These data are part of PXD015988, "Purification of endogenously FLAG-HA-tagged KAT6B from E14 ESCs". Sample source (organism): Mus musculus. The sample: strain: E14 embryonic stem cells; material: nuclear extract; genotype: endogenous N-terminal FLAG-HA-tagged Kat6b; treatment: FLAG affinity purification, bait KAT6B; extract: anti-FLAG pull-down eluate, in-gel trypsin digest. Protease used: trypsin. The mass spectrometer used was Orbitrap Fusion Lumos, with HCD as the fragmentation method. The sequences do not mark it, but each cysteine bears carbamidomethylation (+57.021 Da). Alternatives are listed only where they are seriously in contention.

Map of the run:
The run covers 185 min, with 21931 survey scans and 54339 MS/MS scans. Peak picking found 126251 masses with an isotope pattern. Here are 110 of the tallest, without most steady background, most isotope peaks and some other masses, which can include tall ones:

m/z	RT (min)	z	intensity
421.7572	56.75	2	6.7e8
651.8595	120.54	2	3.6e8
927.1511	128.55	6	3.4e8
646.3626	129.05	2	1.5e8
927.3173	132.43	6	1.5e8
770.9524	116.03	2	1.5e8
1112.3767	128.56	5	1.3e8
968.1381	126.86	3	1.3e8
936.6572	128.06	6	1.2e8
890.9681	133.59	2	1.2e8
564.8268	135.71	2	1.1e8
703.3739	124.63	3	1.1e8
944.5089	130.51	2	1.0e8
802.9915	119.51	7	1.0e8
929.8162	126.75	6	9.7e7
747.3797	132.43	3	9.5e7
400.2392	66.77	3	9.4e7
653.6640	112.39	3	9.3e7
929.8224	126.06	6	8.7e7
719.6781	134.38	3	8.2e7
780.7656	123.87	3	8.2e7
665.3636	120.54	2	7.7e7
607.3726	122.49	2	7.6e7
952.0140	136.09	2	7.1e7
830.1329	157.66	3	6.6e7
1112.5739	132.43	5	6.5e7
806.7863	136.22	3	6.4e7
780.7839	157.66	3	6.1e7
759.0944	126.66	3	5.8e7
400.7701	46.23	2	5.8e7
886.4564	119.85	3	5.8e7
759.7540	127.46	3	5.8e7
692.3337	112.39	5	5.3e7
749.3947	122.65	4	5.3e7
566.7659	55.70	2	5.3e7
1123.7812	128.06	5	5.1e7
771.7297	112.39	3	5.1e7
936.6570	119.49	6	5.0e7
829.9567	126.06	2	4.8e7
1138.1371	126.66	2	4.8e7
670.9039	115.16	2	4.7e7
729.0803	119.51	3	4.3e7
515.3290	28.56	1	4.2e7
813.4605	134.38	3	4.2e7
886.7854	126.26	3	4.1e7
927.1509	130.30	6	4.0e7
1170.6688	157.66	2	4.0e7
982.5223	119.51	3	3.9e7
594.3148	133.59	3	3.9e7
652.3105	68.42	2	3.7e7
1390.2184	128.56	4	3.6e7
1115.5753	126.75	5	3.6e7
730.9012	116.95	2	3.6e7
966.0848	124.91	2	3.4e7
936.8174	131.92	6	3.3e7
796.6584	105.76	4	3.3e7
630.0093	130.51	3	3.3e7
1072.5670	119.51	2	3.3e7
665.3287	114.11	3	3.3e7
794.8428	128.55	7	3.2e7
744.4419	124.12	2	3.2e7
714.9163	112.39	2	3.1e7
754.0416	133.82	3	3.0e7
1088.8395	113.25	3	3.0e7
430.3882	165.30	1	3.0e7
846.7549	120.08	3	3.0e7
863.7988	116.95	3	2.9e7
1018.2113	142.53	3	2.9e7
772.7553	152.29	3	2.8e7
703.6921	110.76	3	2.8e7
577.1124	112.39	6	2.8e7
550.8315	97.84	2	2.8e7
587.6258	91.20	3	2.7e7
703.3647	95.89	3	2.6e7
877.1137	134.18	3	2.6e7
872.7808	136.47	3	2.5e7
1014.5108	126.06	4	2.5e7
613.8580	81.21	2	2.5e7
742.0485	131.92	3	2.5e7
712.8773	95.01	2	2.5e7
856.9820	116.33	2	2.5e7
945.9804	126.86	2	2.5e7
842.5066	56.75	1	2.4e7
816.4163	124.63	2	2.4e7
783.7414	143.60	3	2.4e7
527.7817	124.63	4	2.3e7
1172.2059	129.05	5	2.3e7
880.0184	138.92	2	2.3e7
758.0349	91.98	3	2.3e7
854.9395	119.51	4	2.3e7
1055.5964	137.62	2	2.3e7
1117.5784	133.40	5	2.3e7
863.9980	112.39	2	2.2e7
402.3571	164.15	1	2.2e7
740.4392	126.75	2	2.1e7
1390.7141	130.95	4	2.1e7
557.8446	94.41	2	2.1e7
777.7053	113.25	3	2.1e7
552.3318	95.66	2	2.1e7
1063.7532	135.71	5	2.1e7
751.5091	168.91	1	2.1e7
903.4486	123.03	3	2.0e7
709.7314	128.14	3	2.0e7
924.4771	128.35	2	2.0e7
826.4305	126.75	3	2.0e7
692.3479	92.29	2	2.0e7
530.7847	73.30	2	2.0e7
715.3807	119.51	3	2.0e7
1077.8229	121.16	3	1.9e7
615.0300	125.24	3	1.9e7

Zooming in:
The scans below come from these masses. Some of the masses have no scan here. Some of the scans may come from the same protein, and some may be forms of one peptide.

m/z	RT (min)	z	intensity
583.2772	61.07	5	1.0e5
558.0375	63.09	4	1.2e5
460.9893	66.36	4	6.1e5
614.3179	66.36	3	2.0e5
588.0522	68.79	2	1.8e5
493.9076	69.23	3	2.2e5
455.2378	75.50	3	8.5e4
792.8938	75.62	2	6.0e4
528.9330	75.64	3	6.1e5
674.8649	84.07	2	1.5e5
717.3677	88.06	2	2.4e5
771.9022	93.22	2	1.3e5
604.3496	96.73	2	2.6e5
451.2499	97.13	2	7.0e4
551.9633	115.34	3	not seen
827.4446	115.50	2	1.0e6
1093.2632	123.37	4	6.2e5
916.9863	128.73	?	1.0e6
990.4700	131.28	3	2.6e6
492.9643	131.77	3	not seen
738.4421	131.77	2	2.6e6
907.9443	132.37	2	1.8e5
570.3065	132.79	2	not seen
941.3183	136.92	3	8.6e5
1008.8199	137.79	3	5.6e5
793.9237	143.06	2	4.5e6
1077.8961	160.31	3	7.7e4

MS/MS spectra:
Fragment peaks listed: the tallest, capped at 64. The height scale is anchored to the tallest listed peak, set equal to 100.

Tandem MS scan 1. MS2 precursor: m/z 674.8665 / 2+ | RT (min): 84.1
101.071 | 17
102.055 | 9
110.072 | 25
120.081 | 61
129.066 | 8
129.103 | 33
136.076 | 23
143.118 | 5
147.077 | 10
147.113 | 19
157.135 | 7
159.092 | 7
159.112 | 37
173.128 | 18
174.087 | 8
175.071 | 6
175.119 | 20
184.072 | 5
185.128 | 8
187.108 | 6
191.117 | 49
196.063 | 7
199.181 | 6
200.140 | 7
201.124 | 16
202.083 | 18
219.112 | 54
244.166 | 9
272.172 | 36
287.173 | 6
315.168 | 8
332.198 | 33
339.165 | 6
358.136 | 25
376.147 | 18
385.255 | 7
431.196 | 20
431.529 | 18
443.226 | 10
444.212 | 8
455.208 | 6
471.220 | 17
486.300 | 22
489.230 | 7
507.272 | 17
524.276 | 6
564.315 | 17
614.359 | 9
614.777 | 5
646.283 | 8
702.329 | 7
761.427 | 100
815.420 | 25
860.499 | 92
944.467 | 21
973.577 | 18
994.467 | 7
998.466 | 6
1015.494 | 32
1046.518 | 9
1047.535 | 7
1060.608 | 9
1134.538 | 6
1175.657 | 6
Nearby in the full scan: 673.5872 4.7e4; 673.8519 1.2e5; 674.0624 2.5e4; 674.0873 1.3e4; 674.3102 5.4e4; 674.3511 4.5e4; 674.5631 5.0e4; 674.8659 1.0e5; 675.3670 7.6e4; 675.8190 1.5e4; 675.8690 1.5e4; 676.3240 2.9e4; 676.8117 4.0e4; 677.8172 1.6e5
Peak labels:
y1+ +R 175.119
y2+ +P 272.172
y3+ +L 385.255
y4+ +T 486.300
y5+ +Q 614.359
y6+ +F 761.427
y7+ +V 860.499
y8+ +L 973.577
y9+ +S 1060.608
b2+ +SS 175.071
b4+ +NS 376.147
b5+ +L 489.230
b4-H2O+ 358.136
b5-H2O+ 471.220
a2+ 147.077
NSL internal 315.168
Q immonium 101.071
F immonium 120.081
Candidate peptides:
* SSNSLVFQTLPR, 99%

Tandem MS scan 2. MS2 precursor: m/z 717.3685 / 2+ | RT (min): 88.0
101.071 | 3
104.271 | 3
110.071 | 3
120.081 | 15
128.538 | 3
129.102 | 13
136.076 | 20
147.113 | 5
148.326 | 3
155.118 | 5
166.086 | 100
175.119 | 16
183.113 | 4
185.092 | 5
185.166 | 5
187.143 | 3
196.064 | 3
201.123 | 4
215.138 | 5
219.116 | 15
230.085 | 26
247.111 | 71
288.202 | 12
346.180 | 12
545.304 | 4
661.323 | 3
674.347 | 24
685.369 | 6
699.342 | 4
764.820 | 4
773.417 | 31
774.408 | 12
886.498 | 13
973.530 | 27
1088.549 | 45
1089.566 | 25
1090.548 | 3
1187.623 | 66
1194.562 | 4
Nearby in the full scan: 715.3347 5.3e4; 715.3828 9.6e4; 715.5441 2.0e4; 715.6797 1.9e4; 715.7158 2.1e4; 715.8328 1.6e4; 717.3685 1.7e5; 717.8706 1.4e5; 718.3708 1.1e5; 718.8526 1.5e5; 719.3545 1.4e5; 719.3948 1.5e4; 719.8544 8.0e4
Peak labels:
y1+ +R 175.119
y2+ +I 288.202
y4+ +QE 545.304
y5+ +E 674.347
y6+ +V 773.417
y7+ +L 886.498
y8+ +S 973.530
y9+ +D 1088.549
y10+ +V 1187.623
b2+ +VM[+15.9949] 247.111
b3+ +V 346.180
b6+ +DSL 661.323
b2-CH4SO+ 183.113
a2+ 219.116
precursor-CH4SO++ 685.369
SL internal 201.123
Q immonium 101.071
Candidate peptides:
* VM[+15.9949]VDSLVEQEIR, 99%

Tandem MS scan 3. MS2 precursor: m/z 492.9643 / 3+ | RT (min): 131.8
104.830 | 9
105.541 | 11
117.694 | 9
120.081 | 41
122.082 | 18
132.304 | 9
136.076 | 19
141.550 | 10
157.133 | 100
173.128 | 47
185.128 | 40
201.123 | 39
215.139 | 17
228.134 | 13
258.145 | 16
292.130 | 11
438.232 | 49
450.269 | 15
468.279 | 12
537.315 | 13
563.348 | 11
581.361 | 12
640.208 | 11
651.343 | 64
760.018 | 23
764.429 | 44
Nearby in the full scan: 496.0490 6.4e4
Peak labels:
y3+ +YQK 438.232
y5+ +NV 651.343
y6+ +L 764.429
b2+ +AL 185.128
y2-NH3+ 258.145
y9-H2O++ 537.315
b6-H2O+ 581.361
a2+ 157.133
LS-CO internal 173.128
LS internal 201.123
LT internal 215.139
LN internal 228.134
YQ internal 292.130
Y immonium 136.076
Candidate peptides:
* ALSLLTLLNVYQK isolated at M+1, 85%

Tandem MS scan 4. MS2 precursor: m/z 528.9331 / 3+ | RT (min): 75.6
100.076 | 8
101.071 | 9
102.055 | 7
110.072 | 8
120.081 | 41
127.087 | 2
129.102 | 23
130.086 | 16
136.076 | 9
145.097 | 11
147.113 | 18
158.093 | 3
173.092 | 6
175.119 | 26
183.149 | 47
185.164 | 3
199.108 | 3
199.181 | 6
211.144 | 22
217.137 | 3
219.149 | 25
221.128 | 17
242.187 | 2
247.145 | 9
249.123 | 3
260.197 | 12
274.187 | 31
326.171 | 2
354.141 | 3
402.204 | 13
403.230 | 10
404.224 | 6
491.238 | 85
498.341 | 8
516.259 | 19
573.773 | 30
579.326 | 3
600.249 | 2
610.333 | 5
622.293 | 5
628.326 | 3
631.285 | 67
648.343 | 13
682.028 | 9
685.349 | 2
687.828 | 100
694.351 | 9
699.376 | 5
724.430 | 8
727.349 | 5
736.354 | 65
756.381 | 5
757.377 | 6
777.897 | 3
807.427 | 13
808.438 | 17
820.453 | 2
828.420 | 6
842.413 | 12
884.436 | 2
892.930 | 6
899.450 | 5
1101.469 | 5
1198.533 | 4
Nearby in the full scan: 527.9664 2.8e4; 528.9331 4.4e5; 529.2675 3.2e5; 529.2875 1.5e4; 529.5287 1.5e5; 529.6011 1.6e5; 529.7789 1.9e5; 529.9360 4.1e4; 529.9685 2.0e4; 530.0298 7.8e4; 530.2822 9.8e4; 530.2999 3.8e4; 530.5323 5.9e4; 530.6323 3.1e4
Peak labels:
y1+ +R 175.119
y2+ +V 274.187
y3+ +E 403.230
y6++ +RED 402.204
y8++ +LD 516.259
y9++ +D 573.773
y10++ +D 631.285
y11++ +L 687.828
y12++ +P 736.354
y12+++ 491.238
b2+ +LP 211.144
y1-NH3+ 158.093
y12-H2O++ 727.349
a2+ 183.149
PLD internal 326.171
E immonium 102.055
Candidate peptides:
* LPLDDLDREDEVR, 99%

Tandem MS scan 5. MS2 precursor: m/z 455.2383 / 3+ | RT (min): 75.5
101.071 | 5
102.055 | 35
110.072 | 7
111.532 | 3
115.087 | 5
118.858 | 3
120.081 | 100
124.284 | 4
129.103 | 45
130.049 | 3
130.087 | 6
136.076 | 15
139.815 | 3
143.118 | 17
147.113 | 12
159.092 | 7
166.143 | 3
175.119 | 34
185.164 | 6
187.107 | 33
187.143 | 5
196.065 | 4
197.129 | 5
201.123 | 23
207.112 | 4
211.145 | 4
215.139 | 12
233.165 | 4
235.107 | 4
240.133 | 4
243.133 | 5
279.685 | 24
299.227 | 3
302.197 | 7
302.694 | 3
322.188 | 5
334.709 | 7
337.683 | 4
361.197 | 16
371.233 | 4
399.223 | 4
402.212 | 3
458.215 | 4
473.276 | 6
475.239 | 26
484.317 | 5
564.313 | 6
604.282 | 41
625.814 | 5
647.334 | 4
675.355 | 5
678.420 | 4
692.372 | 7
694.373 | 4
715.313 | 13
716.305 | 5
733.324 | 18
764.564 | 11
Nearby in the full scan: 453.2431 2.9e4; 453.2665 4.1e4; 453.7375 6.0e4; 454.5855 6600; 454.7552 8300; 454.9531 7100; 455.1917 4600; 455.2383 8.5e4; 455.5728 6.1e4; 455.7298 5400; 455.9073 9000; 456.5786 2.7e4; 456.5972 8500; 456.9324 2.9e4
Peak labels:
y1+ +R 175.119
y2+ +W 361.197
y3+ +N 475.239
y4+ +E 604.282
y5+ +E 733.324
y9++ 625.814
b3+ +LKE 371.233
b4+ +L 484.317
y3-NH3+ 458.215
y5-H2O+ 715.313
y5-NH3+ 716.305
EL-CO internal 215.139
EL internal 243.133
E immonium 102.055
F immonium 120.081
W immonium 159.092
Candidate peptides:
* LKELFEENWR, 99%

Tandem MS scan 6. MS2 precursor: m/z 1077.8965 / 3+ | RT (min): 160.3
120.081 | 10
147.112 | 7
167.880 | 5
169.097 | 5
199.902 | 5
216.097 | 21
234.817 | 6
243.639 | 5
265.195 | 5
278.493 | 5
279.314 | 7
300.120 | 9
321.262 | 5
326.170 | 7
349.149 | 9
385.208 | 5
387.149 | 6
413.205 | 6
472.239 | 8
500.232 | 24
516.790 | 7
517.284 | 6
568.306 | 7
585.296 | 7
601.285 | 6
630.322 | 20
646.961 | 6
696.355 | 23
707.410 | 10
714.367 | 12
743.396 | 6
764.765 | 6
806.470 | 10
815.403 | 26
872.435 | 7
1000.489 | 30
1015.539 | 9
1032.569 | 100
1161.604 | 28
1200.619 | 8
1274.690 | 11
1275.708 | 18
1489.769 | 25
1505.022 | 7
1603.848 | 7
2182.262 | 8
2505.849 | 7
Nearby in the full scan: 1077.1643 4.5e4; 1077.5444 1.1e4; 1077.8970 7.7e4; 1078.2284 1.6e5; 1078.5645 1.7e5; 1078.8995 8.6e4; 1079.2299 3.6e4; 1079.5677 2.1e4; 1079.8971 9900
Peak labels:
y1+ +K 147.112
y6+ 707.410
y7+ +V 806.470
y9+ +PE 1032.569
y9++ 516.790
y10+ +E 1161.604
y11+ +L 1274.690
y13+ +SQ 1489.769
b4+ 387.149
b5+ +I 500.232
b6+ +T 601.285
b7+ +I 714.367
b9+ +SA 872.435
b10+ +Q 1000.489
y9-NH3+ 1015.539
b7-H2O+ 696.355
a5+ 472.239
PA internal 169.097
SQ internal 216.097
PSD internal 300.120
PEV internal 326.170
SNF internal 349.149
PALSNF internal 630.322
F immonium 120.081
Candidate peptides:
* SPSDITISAQPALSNFISQLEPEVFNSLVK, 90%

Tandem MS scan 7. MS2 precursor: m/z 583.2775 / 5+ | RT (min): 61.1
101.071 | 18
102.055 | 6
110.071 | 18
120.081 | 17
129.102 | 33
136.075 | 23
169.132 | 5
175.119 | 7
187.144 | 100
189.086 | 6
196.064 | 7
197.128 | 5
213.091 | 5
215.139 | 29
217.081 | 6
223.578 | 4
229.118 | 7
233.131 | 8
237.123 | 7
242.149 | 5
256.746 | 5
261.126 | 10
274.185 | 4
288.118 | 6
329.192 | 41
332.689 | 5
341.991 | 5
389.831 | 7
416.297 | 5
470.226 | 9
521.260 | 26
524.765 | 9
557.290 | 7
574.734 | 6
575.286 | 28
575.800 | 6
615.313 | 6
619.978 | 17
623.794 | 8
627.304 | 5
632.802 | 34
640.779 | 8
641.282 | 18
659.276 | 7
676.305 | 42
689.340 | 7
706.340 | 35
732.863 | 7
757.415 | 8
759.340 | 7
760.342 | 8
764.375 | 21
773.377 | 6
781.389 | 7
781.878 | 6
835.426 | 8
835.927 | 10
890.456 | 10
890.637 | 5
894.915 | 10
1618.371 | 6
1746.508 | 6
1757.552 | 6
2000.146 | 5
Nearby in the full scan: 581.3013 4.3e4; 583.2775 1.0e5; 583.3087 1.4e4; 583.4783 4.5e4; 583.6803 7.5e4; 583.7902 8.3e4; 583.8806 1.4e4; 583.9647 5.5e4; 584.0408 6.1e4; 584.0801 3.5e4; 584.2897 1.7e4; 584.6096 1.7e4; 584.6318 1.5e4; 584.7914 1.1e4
Peak labels:
y3+ +RLK 416.297
y7+ 890.456
y9++ +GT 524.765
y10++ +T 575.286
y11++ +D 632.802
y12++ +L 689.340
y13++ +S 732.863
y14++ +P 781.389
y14+++ 521.260
b10+++ 389.831
b11++ +L 640.779
b12++ +A 676.305
b18+++ 641.282
y1-H2O+ 129.102
y11-H2O++ 623.794
b14-H2O++ 759.340
E immonium 102.055
H immonium 110.071
F immonium 120.081
Candidate peptides:
* KDNGEFSHHDLAPSLDTGTTEEDRLK, 90%

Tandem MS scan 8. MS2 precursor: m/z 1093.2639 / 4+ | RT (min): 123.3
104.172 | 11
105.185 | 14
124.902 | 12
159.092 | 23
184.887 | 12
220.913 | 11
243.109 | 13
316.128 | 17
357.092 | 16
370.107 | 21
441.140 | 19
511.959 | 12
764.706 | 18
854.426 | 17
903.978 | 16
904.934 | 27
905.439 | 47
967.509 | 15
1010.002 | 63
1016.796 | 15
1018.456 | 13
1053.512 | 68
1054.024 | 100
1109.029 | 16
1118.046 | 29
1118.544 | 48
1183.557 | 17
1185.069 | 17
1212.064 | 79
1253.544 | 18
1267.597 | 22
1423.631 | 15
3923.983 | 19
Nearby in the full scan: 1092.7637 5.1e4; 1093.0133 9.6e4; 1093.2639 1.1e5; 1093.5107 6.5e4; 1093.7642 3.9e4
Peak labels:
y15++ 904.934
y17++ +PL 1010.002
y18++ +S 1053.512
y19++ +E 1118.046
y20++ +M 1183.557
y21++ +G 1212.064
b8+ 854.426
b9+ +I 967.509
y19-H2O++ 1109.029
y22-NH3++ 1267.597
NQ internal 243.109
WE internal 316.128
W immonium 159.092
y15++ isotope 905.439
y19++ isotope 1118.544
Candidate peptides:
* IPQDSIAEIYNQWEEQGMESPLPAEDDNAIREHLCIR isolated at M+3, 55%

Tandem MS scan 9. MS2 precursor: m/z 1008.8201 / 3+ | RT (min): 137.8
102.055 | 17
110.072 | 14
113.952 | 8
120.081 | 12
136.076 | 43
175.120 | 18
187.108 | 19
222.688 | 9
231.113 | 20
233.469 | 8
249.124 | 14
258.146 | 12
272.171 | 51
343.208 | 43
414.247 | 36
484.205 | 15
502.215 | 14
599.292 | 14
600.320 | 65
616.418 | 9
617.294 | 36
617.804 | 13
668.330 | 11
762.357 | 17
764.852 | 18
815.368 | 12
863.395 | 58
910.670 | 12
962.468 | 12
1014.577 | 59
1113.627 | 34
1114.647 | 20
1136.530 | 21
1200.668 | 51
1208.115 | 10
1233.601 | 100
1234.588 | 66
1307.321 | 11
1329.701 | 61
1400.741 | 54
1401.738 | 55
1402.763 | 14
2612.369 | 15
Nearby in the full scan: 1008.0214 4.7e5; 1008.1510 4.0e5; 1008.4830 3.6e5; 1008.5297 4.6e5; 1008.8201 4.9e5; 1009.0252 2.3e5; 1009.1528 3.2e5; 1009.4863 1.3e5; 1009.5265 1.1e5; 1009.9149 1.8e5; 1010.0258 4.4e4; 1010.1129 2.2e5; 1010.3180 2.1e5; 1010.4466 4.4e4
Peak labels:
y1+ +R 175.120
y4+ +FNY 599.292
y5+ +Y 762.357
y6+ +T 863.395
y7+ +V 962.468
y9+ +SS 1136.530
y10+ +P 1233.601
y10++ 617.294
a1+ 102.055
a2+ 249.124
H immonium 110.072
F immonium 120.081
Y immonium 136.076
Candidate peptides:
* EFEDVLNILHSSYLEPSSVTYFNYR isolated at M+2, 85%

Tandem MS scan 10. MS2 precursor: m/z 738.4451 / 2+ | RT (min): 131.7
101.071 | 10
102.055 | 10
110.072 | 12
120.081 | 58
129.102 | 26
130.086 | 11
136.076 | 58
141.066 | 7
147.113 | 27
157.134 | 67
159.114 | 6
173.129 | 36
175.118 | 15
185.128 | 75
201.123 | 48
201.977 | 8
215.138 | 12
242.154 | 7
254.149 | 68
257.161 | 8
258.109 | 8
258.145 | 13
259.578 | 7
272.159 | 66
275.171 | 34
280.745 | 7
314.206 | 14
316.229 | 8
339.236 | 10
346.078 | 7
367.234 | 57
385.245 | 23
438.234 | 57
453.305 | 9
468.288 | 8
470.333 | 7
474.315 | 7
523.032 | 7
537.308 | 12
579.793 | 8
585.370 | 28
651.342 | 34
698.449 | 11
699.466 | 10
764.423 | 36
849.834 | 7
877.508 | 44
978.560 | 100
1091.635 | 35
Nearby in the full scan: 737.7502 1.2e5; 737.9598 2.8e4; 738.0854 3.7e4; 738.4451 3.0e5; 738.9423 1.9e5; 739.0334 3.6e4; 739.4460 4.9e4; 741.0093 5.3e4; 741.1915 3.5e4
Peak labels:
y1+ +K 147.113
y2+ +Q 275.171
y3+ +Y 438.234
y4+ +V 537.308
y5+ +N 651.342
y6+ +L 764.423
y7+ +L 877.508
y8+ +T 978.560
y9+ +L 1091.635
b2+ +AL 185.128
b3+ +S 272.159
b4+ +L 385.245
y1-H2O+ 129.102
y1-NH3+ 130.086
y2-H2O+ 257.161
y2-NH3+ 258.145
b3-H2O+ 254.149
b4-H2O+ 367.234
a2+ 157.134
LS-CO internal 173.129
LS internal 201.123
LT internal 215.138
LSL internal 314.206
Q immonium 101.071
Y immonium 136.076
Candidate peptides:
* ALSLLTLLNVYQK, 99%

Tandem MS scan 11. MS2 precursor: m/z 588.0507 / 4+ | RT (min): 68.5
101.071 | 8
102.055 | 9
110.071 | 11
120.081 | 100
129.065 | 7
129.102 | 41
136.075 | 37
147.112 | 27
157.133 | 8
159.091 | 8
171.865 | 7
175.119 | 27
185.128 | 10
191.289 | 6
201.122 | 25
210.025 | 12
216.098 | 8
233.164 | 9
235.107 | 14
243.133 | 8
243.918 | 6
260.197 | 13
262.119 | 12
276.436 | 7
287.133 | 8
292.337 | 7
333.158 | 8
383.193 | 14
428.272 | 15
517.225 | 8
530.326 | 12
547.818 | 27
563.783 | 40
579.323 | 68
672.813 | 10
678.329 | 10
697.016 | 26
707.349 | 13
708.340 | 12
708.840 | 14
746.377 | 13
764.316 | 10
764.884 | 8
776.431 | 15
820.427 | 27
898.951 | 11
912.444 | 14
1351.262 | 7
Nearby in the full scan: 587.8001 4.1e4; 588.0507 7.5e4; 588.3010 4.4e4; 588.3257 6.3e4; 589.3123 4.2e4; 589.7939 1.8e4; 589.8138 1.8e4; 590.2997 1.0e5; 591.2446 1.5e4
Peak labels:
y1+ +R 175.119
y3+ +PR 428.272
y10++ 563.783
y12++ +SM 672.813
y13++ +A 708.340
y14++ +I 764.884
b7+ 707.349
b8+ +I 820.427
Q immonium 101.071
E immonium 102.055
H immonium 110.071
y13++ isotope 708.840
Candidate peptides:
* VHAQEAAIIASMPGAQETDPRR isolated at M+1, 90%

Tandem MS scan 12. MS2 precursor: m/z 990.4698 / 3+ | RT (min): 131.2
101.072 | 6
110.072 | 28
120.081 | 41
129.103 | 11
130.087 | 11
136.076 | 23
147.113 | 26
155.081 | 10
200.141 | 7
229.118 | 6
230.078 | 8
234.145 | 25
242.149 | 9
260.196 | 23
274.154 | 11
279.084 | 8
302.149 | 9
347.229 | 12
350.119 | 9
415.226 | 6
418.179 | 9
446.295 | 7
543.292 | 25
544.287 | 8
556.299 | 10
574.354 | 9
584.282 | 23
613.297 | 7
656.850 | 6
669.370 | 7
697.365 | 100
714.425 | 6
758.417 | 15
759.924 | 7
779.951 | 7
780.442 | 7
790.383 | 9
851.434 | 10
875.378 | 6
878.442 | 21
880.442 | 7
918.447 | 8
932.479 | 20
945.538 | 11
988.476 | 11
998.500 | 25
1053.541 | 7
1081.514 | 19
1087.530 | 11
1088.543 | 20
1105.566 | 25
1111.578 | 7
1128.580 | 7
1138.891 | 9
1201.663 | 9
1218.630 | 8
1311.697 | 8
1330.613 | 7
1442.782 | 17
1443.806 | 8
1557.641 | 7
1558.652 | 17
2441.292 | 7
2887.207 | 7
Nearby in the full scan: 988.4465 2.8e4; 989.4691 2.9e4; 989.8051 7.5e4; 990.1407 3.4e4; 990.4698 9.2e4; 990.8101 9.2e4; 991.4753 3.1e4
Peak labels:
y1+ +K 147.113
y2+ +S 234.145
y3+ +L 347.229
y5+ +NI 574.354
y9+ 945.538
y10+ +C 1105.566
y11+ +I 1218.630
b6+ 613.297
b8+ +FD 875.378
b9+ +L 988.476
b10+ +V 1087.530
y1-H2O+ 129.103
y1-NH3+ 130.087
y10-NH3+ 1088.543
y10-H2O++ 544.287
Q immonium 101.072
H immonium 110.072
F immonium 120.081
Y immonium 136.076
Candidate peptides:
* HSSTTVFDLVEEYENICGSQVNILSK, 90%

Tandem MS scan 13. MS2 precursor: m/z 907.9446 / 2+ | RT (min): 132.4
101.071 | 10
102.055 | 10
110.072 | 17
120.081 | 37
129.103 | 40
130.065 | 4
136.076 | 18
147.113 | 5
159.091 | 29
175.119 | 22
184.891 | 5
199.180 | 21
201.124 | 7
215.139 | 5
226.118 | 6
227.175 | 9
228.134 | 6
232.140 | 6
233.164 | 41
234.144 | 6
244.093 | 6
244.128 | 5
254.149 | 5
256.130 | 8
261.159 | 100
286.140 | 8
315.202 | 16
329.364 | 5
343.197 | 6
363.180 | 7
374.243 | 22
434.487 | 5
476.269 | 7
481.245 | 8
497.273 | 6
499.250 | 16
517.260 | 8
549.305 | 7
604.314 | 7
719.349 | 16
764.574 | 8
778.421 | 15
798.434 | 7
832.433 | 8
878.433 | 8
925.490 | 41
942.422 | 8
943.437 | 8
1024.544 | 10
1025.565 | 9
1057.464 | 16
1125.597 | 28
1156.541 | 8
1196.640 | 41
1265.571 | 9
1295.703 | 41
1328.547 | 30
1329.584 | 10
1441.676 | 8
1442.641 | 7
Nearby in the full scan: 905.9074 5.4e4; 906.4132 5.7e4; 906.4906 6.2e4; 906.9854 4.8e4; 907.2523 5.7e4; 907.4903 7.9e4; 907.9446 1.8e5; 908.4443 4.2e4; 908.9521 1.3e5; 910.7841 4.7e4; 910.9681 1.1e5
Peak labels:
y1+ +K 147.113
y2+ +S 234.144
y8+ 942.422
y9+ +D 1057.464
y12+ +GDV 1328.547
b2+ +FL 261.159
b3+ +I 374.243
y1-H2O+ 129.103
b10-H2O+ 1025.565
a2+ 233.164
LGD internal 286.140
E immonium 102.055
F immonium 120.081
Candidate peptides:
* FLILGDVDGLM[+15.9949]DEFSK, 99%
Another precursor seems to contribute: SSVSGVVATVFGATGFLGR (2+, m/z 906.48): y1+ 175.119, y2+ 232.140, b6+ 517.260, y8+ 778.421, y9+ 925.490, y11+ 1125.597, y12+ 1196.640, y13+ 1295.703

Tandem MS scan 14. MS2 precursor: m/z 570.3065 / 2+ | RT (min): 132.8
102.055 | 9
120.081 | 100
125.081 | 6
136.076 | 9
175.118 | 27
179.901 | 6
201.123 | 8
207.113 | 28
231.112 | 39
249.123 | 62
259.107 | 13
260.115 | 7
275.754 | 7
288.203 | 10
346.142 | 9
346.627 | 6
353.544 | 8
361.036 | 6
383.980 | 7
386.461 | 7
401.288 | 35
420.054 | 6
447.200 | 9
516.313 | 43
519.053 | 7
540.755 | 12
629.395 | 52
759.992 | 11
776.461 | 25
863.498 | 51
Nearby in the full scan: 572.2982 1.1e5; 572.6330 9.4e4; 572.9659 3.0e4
Peak labels:
y1+ +R 175.118
y2+ +L 288.203
y3+ +I 401.288
y4+ +D 516.313
y5+ +L 629.395
y6+ +F 776.461
y7+ +S 863.498
b2-H2O+ 259.107
b3-H2O+ 346.142
a1+ 102.055
a2+ 249.123
F immonium 120.081
Candidate peptides:
* EFSFLDILR, 99%

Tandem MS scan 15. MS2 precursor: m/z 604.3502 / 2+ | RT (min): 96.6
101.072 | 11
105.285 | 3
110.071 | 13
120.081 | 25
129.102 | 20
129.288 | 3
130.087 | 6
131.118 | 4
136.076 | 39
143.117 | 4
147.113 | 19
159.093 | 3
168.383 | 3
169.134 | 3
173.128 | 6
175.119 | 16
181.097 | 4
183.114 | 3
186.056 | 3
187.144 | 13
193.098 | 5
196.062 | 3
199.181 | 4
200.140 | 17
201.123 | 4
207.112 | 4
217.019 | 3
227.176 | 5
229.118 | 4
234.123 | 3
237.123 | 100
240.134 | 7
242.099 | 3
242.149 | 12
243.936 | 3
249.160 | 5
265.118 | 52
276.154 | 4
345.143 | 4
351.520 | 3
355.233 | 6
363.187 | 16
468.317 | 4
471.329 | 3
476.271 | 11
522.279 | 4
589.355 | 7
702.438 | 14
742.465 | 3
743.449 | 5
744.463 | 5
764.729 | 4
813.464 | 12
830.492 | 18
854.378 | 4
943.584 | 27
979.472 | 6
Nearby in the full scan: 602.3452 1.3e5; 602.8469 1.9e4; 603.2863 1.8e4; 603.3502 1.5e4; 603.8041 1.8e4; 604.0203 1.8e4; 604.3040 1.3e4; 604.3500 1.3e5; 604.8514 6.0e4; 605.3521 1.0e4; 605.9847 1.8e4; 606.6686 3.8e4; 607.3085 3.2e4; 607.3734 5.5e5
Peak labels:
y1+ +K 147.113
y2+ +E 276.154
y3+ +S 363.187
y4+ +I 476.271
y5+ +L 589.355
y6+ +L 702.438
y7+ +Q 830.492
y8+ +I 943.584
b2+ +TY 265.118
y1-H2O+ 129.102
y1-NH3+ 130.087
y7-NH3+ 813.464
a2+ 237.123
IS-CO internal 173.128
IS-H2O internal 183.114
LL-CO internal 199.181
IS internal 201.123
LL internal 227.176
IQ internal 242.149
IQL internal 355.233
IQLL internal 468.317
Q immonium 101.072
Y immonium 136.076
Candidate peptides:
* TYIQLLISEK, 99%

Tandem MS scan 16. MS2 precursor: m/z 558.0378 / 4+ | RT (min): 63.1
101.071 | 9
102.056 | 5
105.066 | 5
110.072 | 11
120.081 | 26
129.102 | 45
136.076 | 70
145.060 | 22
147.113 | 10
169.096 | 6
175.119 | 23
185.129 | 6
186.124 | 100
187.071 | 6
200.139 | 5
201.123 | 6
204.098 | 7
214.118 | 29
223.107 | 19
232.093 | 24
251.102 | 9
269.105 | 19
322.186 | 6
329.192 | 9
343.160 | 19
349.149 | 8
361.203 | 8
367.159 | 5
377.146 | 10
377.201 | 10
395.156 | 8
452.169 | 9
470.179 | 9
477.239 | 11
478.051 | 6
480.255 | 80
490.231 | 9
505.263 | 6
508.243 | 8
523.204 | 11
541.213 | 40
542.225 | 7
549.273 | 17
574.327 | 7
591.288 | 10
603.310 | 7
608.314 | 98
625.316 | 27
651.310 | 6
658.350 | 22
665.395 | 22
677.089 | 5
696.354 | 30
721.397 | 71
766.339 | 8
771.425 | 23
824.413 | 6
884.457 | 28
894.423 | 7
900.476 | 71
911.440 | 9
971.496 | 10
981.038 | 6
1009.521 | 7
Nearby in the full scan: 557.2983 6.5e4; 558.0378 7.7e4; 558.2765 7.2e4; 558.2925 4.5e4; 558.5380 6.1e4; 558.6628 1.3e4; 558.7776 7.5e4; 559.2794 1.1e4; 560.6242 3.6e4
Peak labels:
y1+ +K 147.113
y3+ +TE 377.201
y5+ +TF 625.316
y6+ +A 696.354
y7+ +Q 824.413
y8+ +S 911.440
b2+ +HM 269.105
b4+ +NS 470.179
b5+ +A 541.213
b7+ +PQ 766.339
b8+ +K 894.423
b11++ +PTL 603.310
y1-H2O+ 129.102
b4-H2O+ 452.169
b5-H2O+ 523.204
Q immonium 101.071
E immonium 102.056
H immonium 110.072
F immonium 120.081
Candidate peptides:
* HMNSAPQKPTLLSQATFTEK, 99%

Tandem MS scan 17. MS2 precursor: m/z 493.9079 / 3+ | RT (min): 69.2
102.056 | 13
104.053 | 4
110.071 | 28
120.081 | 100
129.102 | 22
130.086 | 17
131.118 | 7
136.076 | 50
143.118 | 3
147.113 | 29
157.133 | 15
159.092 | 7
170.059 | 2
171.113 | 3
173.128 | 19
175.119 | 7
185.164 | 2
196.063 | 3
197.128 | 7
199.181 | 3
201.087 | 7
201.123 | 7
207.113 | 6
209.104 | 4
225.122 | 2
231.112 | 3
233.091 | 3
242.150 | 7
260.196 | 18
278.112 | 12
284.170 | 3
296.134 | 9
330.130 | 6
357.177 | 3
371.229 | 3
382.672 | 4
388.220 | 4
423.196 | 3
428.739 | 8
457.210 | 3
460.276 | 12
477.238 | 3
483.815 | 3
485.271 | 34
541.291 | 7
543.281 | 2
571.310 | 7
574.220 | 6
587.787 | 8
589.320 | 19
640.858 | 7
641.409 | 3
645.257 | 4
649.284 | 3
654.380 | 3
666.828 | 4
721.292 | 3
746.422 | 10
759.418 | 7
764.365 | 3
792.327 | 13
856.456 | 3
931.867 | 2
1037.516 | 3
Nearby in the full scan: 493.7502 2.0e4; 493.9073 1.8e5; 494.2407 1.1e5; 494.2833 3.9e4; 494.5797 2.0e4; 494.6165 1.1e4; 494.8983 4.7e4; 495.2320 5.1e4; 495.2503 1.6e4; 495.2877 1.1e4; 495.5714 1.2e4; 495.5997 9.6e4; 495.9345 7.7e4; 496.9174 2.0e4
Peak labels:
y1+ +K 147.113
y2+ +L 260.196
y4+ +AE 460.276
y5+ +E 589.320
y7+ +AV 759.418
y9+ +YD 1037.516
y10++ +H 587.787
y12++ +SA 666.828
b6+ 721.292
b7+ +A 792.327
y1-H2O+ 129.102
y1-NH3+ 130.086
y3-H2O+ 371.229
y5-H2O+ 571.310
a2+ 207.113
AV-CO internal 143.118
AV internal 171.113
EA internal 201.087
AH internal 209.104
SAH internal 296.134
EAE internal 330.130
E immonium 102.056
H immonium 110.071
F immonium 120.081
Y immonium 136.076
Candidate peptides:
* FSAHYDAVEAELK, 99%

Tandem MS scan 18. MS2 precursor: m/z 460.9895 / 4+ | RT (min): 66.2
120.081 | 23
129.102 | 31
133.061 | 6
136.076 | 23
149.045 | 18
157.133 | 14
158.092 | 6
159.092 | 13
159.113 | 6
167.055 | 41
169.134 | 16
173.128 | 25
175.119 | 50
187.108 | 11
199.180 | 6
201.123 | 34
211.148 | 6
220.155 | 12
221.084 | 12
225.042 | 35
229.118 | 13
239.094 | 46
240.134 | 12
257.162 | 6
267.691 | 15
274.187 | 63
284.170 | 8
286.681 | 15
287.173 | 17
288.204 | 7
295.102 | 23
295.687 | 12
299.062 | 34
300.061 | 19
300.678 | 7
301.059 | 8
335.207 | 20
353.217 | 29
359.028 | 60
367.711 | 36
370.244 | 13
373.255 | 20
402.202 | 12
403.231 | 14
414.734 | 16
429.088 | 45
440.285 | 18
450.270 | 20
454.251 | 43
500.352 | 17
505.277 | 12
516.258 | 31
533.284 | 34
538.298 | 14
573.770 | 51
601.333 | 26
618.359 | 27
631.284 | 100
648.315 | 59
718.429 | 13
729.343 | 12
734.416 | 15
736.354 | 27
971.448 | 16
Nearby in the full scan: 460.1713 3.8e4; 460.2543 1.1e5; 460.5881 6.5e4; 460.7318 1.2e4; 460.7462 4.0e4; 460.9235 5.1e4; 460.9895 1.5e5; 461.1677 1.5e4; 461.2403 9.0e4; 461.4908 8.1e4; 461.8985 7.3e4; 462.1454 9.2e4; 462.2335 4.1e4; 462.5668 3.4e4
Relative to scan 4, this peptide measures about 256.15 Da heavier. Recurring here: that scan's y1+, y2+, y3+, y6++, y8++, y9++, y10++ and y12++.
Peak labels:
y1+ +R 175.119
y2+ +V 274.187
y3+ +E 403.231
y6++ +RED 402.202
y8++ +LD 516.258
y9++ +D 573.770
y10++ +D 631.284
y12++ +PL 736.354
b2+ +QK 257.162
b3+ +L 370.244
y1-NH3+ 158.092
b2-NH3+ 240.134
b3-NH3+ 353.217
b4-NH3+ 450.270
Candidate peptides:
* QKLPLDDLDREDEVR, 99%

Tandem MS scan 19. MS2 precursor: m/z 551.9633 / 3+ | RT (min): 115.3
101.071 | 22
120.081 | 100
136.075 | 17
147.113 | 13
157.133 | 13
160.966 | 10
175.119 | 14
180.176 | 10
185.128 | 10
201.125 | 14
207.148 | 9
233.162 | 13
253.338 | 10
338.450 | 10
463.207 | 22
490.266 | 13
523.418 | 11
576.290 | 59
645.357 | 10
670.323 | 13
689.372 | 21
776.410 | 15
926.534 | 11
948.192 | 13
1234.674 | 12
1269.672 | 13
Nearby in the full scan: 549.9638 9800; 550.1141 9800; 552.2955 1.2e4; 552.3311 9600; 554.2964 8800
Peak labels:
y1+ +R 175.119
y3+ +QC 463.207
y4+ +I 576.290
y5+ +L 689.372
y6+ +S 776.410
b4+ 490.266
SL internal 201.125
Q immonium 101.071
F immonium 120.081
Candidate peptides:
* ITQFLQFSLIQCR, 99%

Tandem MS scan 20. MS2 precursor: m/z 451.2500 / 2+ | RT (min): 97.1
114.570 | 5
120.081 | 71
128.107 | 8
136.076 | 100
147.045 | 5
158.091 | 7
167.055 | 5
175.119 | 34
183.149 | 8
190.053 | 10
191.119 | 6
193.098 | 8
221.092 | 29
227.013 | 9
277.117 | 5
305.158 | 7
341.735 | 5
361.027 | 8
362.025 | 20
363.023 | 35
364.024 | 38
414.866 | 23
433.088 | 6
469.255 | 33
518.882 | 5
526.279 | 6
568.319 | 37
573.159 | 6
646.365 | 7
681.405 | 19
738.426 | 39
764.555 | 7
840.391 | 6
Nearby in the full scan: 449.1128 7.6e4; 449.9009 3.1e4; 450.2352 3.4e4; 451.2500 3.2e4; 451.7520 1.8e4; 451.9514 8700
Peak labels:
y1+ +R 175.119
y3+ +FF 469.255
y4+ +V 568.319
y5+ +L 681.405
y6+ +G 738.426
b2+ +YG 221.092
y1-NH3+ 158.091
y2-NH3+ 305.158
a2+ 193.098
F immonium 120.081
Y immonium 136.076
Candidate peptides:
* YGLVFFR, 99%

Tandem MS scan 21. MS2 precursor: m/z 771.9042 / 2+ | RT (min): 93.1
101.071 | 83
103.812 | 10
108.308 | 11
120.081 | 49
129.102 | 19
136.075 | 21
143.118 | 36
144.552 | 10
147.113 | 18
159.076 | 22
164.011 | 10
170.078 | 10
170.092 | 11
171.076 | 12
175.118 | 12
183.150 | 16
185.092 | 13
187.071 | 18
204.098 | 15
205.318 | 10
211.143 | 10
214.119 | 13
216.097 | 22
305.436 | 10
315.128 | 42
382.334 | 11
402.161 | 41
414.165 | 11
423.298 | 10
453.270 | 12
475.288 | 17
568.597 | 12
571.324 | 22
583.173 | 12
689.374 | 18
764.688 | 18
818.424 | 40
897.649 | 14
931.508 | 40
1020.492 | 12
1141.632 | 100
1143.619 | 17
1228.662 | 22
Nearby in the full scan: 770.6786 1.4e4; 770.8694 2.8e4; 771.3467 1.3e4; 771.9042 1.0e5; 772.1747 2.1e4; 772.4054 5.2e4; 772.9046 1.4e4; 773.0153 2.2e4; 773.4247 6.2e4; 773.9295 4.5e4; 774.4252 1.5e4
Peak labels:
y1+ +K 147.113
y5+ 475.288
y7+ +VD 689.374
y8+ +E 818.424
y9+ +L 931.508
y11+ +PL 1141.632
y11++ 571.324
y12+ +S 1228.662
b2+ +DA 187.071
b3+ +Q 315.128
b4+ +S 402.161
y1-H2O+ 129.102
a2+ 159.076
PL-CO internal 183.150
SP internal 185.092
PL internal 211.143
QS internal 216.097
PLLE internal 453.270
Q immonium 101.071
Candidate peptides:
* DAQSPLLEVDAASVK, 99%

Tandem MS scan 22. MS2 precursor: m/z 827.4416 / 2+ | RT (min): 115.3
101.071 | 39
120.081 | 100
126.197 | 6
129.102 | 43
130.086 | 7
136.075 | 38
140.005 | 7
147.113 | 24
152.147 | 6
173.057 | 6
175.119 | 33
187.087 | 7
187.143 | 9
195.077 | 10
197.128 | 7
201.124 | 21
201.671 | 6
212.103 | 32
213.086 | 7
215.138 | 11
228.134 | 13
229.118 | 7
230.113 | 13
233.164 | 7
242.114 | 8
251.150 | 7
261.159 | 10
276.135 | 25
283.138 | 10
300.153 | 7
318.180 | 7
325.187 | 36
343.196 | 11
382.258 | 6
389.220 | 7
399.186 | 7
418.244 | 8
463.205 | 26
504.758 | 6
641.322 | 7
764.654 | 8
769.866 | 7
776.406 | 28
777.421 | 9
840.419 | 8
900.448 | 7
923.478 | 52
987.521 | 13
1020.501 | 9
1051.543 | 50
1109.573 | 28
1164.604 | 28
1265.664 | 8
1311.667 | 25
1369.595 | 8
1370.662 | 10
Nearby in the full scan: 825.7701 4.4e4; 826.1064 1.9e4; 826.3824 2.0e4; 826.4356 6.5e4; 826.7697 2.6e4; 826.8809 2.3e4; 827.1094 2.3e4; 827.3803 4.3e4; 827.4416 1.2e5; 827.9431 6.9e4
The same neutral mass as scan 19, at another charge and at about the same time. Recurring here: scan 19's y1+, y3+ and y6+.
Peak labels:
y1+ +R 175.119
y3+ +QC 463.205
y6+ +SLI 776.406
y7+ +F 923.478
y8+ +Q 1051.543
y9+ +L 1164.604
y10+ +F 1311.667
b2+ +IT 215.138
b3+ +Q 343.196
b2-H2O+ 197.128
b3-H2O+ 325.187
a2+ 187.143
SL internal 201.124
TQ-H2O internal 212.103
TQ internal 230.113
FL-CO internal 233.164
FL internal 261.159
QF internal 276.135
QFL internal 389.220
Q immonium 101.071
F immonium 120.081
Candidate peptides:
* ITQFLQFSLIQCR, 99%

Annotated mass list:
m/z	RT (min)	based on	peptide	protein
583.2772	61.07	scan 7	KDNGEFSHHDLAPSLDTGTTEEDRLK	Nup107
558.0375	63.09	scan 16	HMNSAPQKPTLLSQATFTEK	Nup107
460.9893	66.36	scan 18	QKLPLDDLDREDEVR	Nup107
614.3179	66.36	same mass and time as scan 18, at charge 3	QKLPLDDLDREDEVR	Nup107
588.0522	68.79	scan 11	VHAQEAAIIASMPGAQETDPRR isolated at M+1	Pop1
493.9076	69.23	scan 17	FSAHYDAVEAELK	Fam50a (or a close relative)
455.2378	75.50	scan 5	LKELFEENWR	Tasor
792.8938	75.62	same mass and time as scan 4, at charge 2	LPLDDLDREDEVR	Nup107
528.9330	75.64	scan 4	LPLDDLDREDEVR	Nup107
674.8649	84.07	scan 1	SSNSLVFQTLPR	Pop1
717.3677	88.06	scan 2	VM[+15.9949]VDSLVEQEIR	Nup107
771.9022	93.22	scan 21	DAQSPLLEVDAASVK	Tasor
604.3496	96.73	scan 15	TYIQLLISEK	Nup107
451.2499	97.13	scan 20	YGLVFFR	Spen
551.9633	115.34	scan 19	ITQFLQFSLIQCR	Tasor
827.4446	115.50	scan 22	ITQFLQFSLIQCR	Tasor
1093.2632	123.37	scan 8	IPQDSIAEIYNQWEEQGMESPLPAEDDNAIREHLCIR isolated at M+3 (uncertain)	Nup107, if the peptide is right
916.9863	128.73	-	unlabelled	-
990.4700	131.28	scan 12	HSSTTVFDLVEEYENICGSQVNILSK	Nup107
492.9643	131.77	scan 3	ALSLLTLLNVYQK isolated at M+1	Tasor
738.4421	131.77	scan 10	ALSLLTLLNVYQK	Tasor
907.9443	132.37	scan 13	FLILGDVDGLM[+15.9949]DEFSK	Nup107
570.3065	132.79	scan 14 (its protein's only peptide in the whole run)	EFSFLDILR	Tbc1d15 (rests on one peptide)
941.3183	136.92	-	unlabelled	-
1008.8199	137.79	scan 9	EFEDVLNILHSSYLEPSSVTYFNYR isolated at M+2	Tasor
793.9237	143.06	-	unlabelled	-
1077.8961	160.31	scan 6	SPSDITISAQPALSNFISQLEPEVFNSLVK	Tasor

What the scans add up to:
- Scans 1 and 11: 2 peptides of Processing of 1, ribonuclease P/MRP family, (S. cerevisiae) (Pop1, Q8K205). These scans cover residues 126-137 and 749-770 of its 1045 residues.
- Scans 2, 4, 7, 12, 13, 15, 16 and 18: 8 peptides of Nuclear pore complex protein Nup107 (Nup107, Q8BH74). These scans cover residues 166-191, 332-346, 456-467, 519-534, 576-585, 647-672 and 767-786 of its 926 residues. Scan 8 may belong here too.
- Scans 3, 5, 6, 9, 10, 19, 21 and 22: 6 peptides of Protein TASOR (Tasor, Q69ZR9). These scans cover residues 117-141, 522-534, 614-623, 833-847, 1148-1177 and 1340-1352 of its 1610 residues.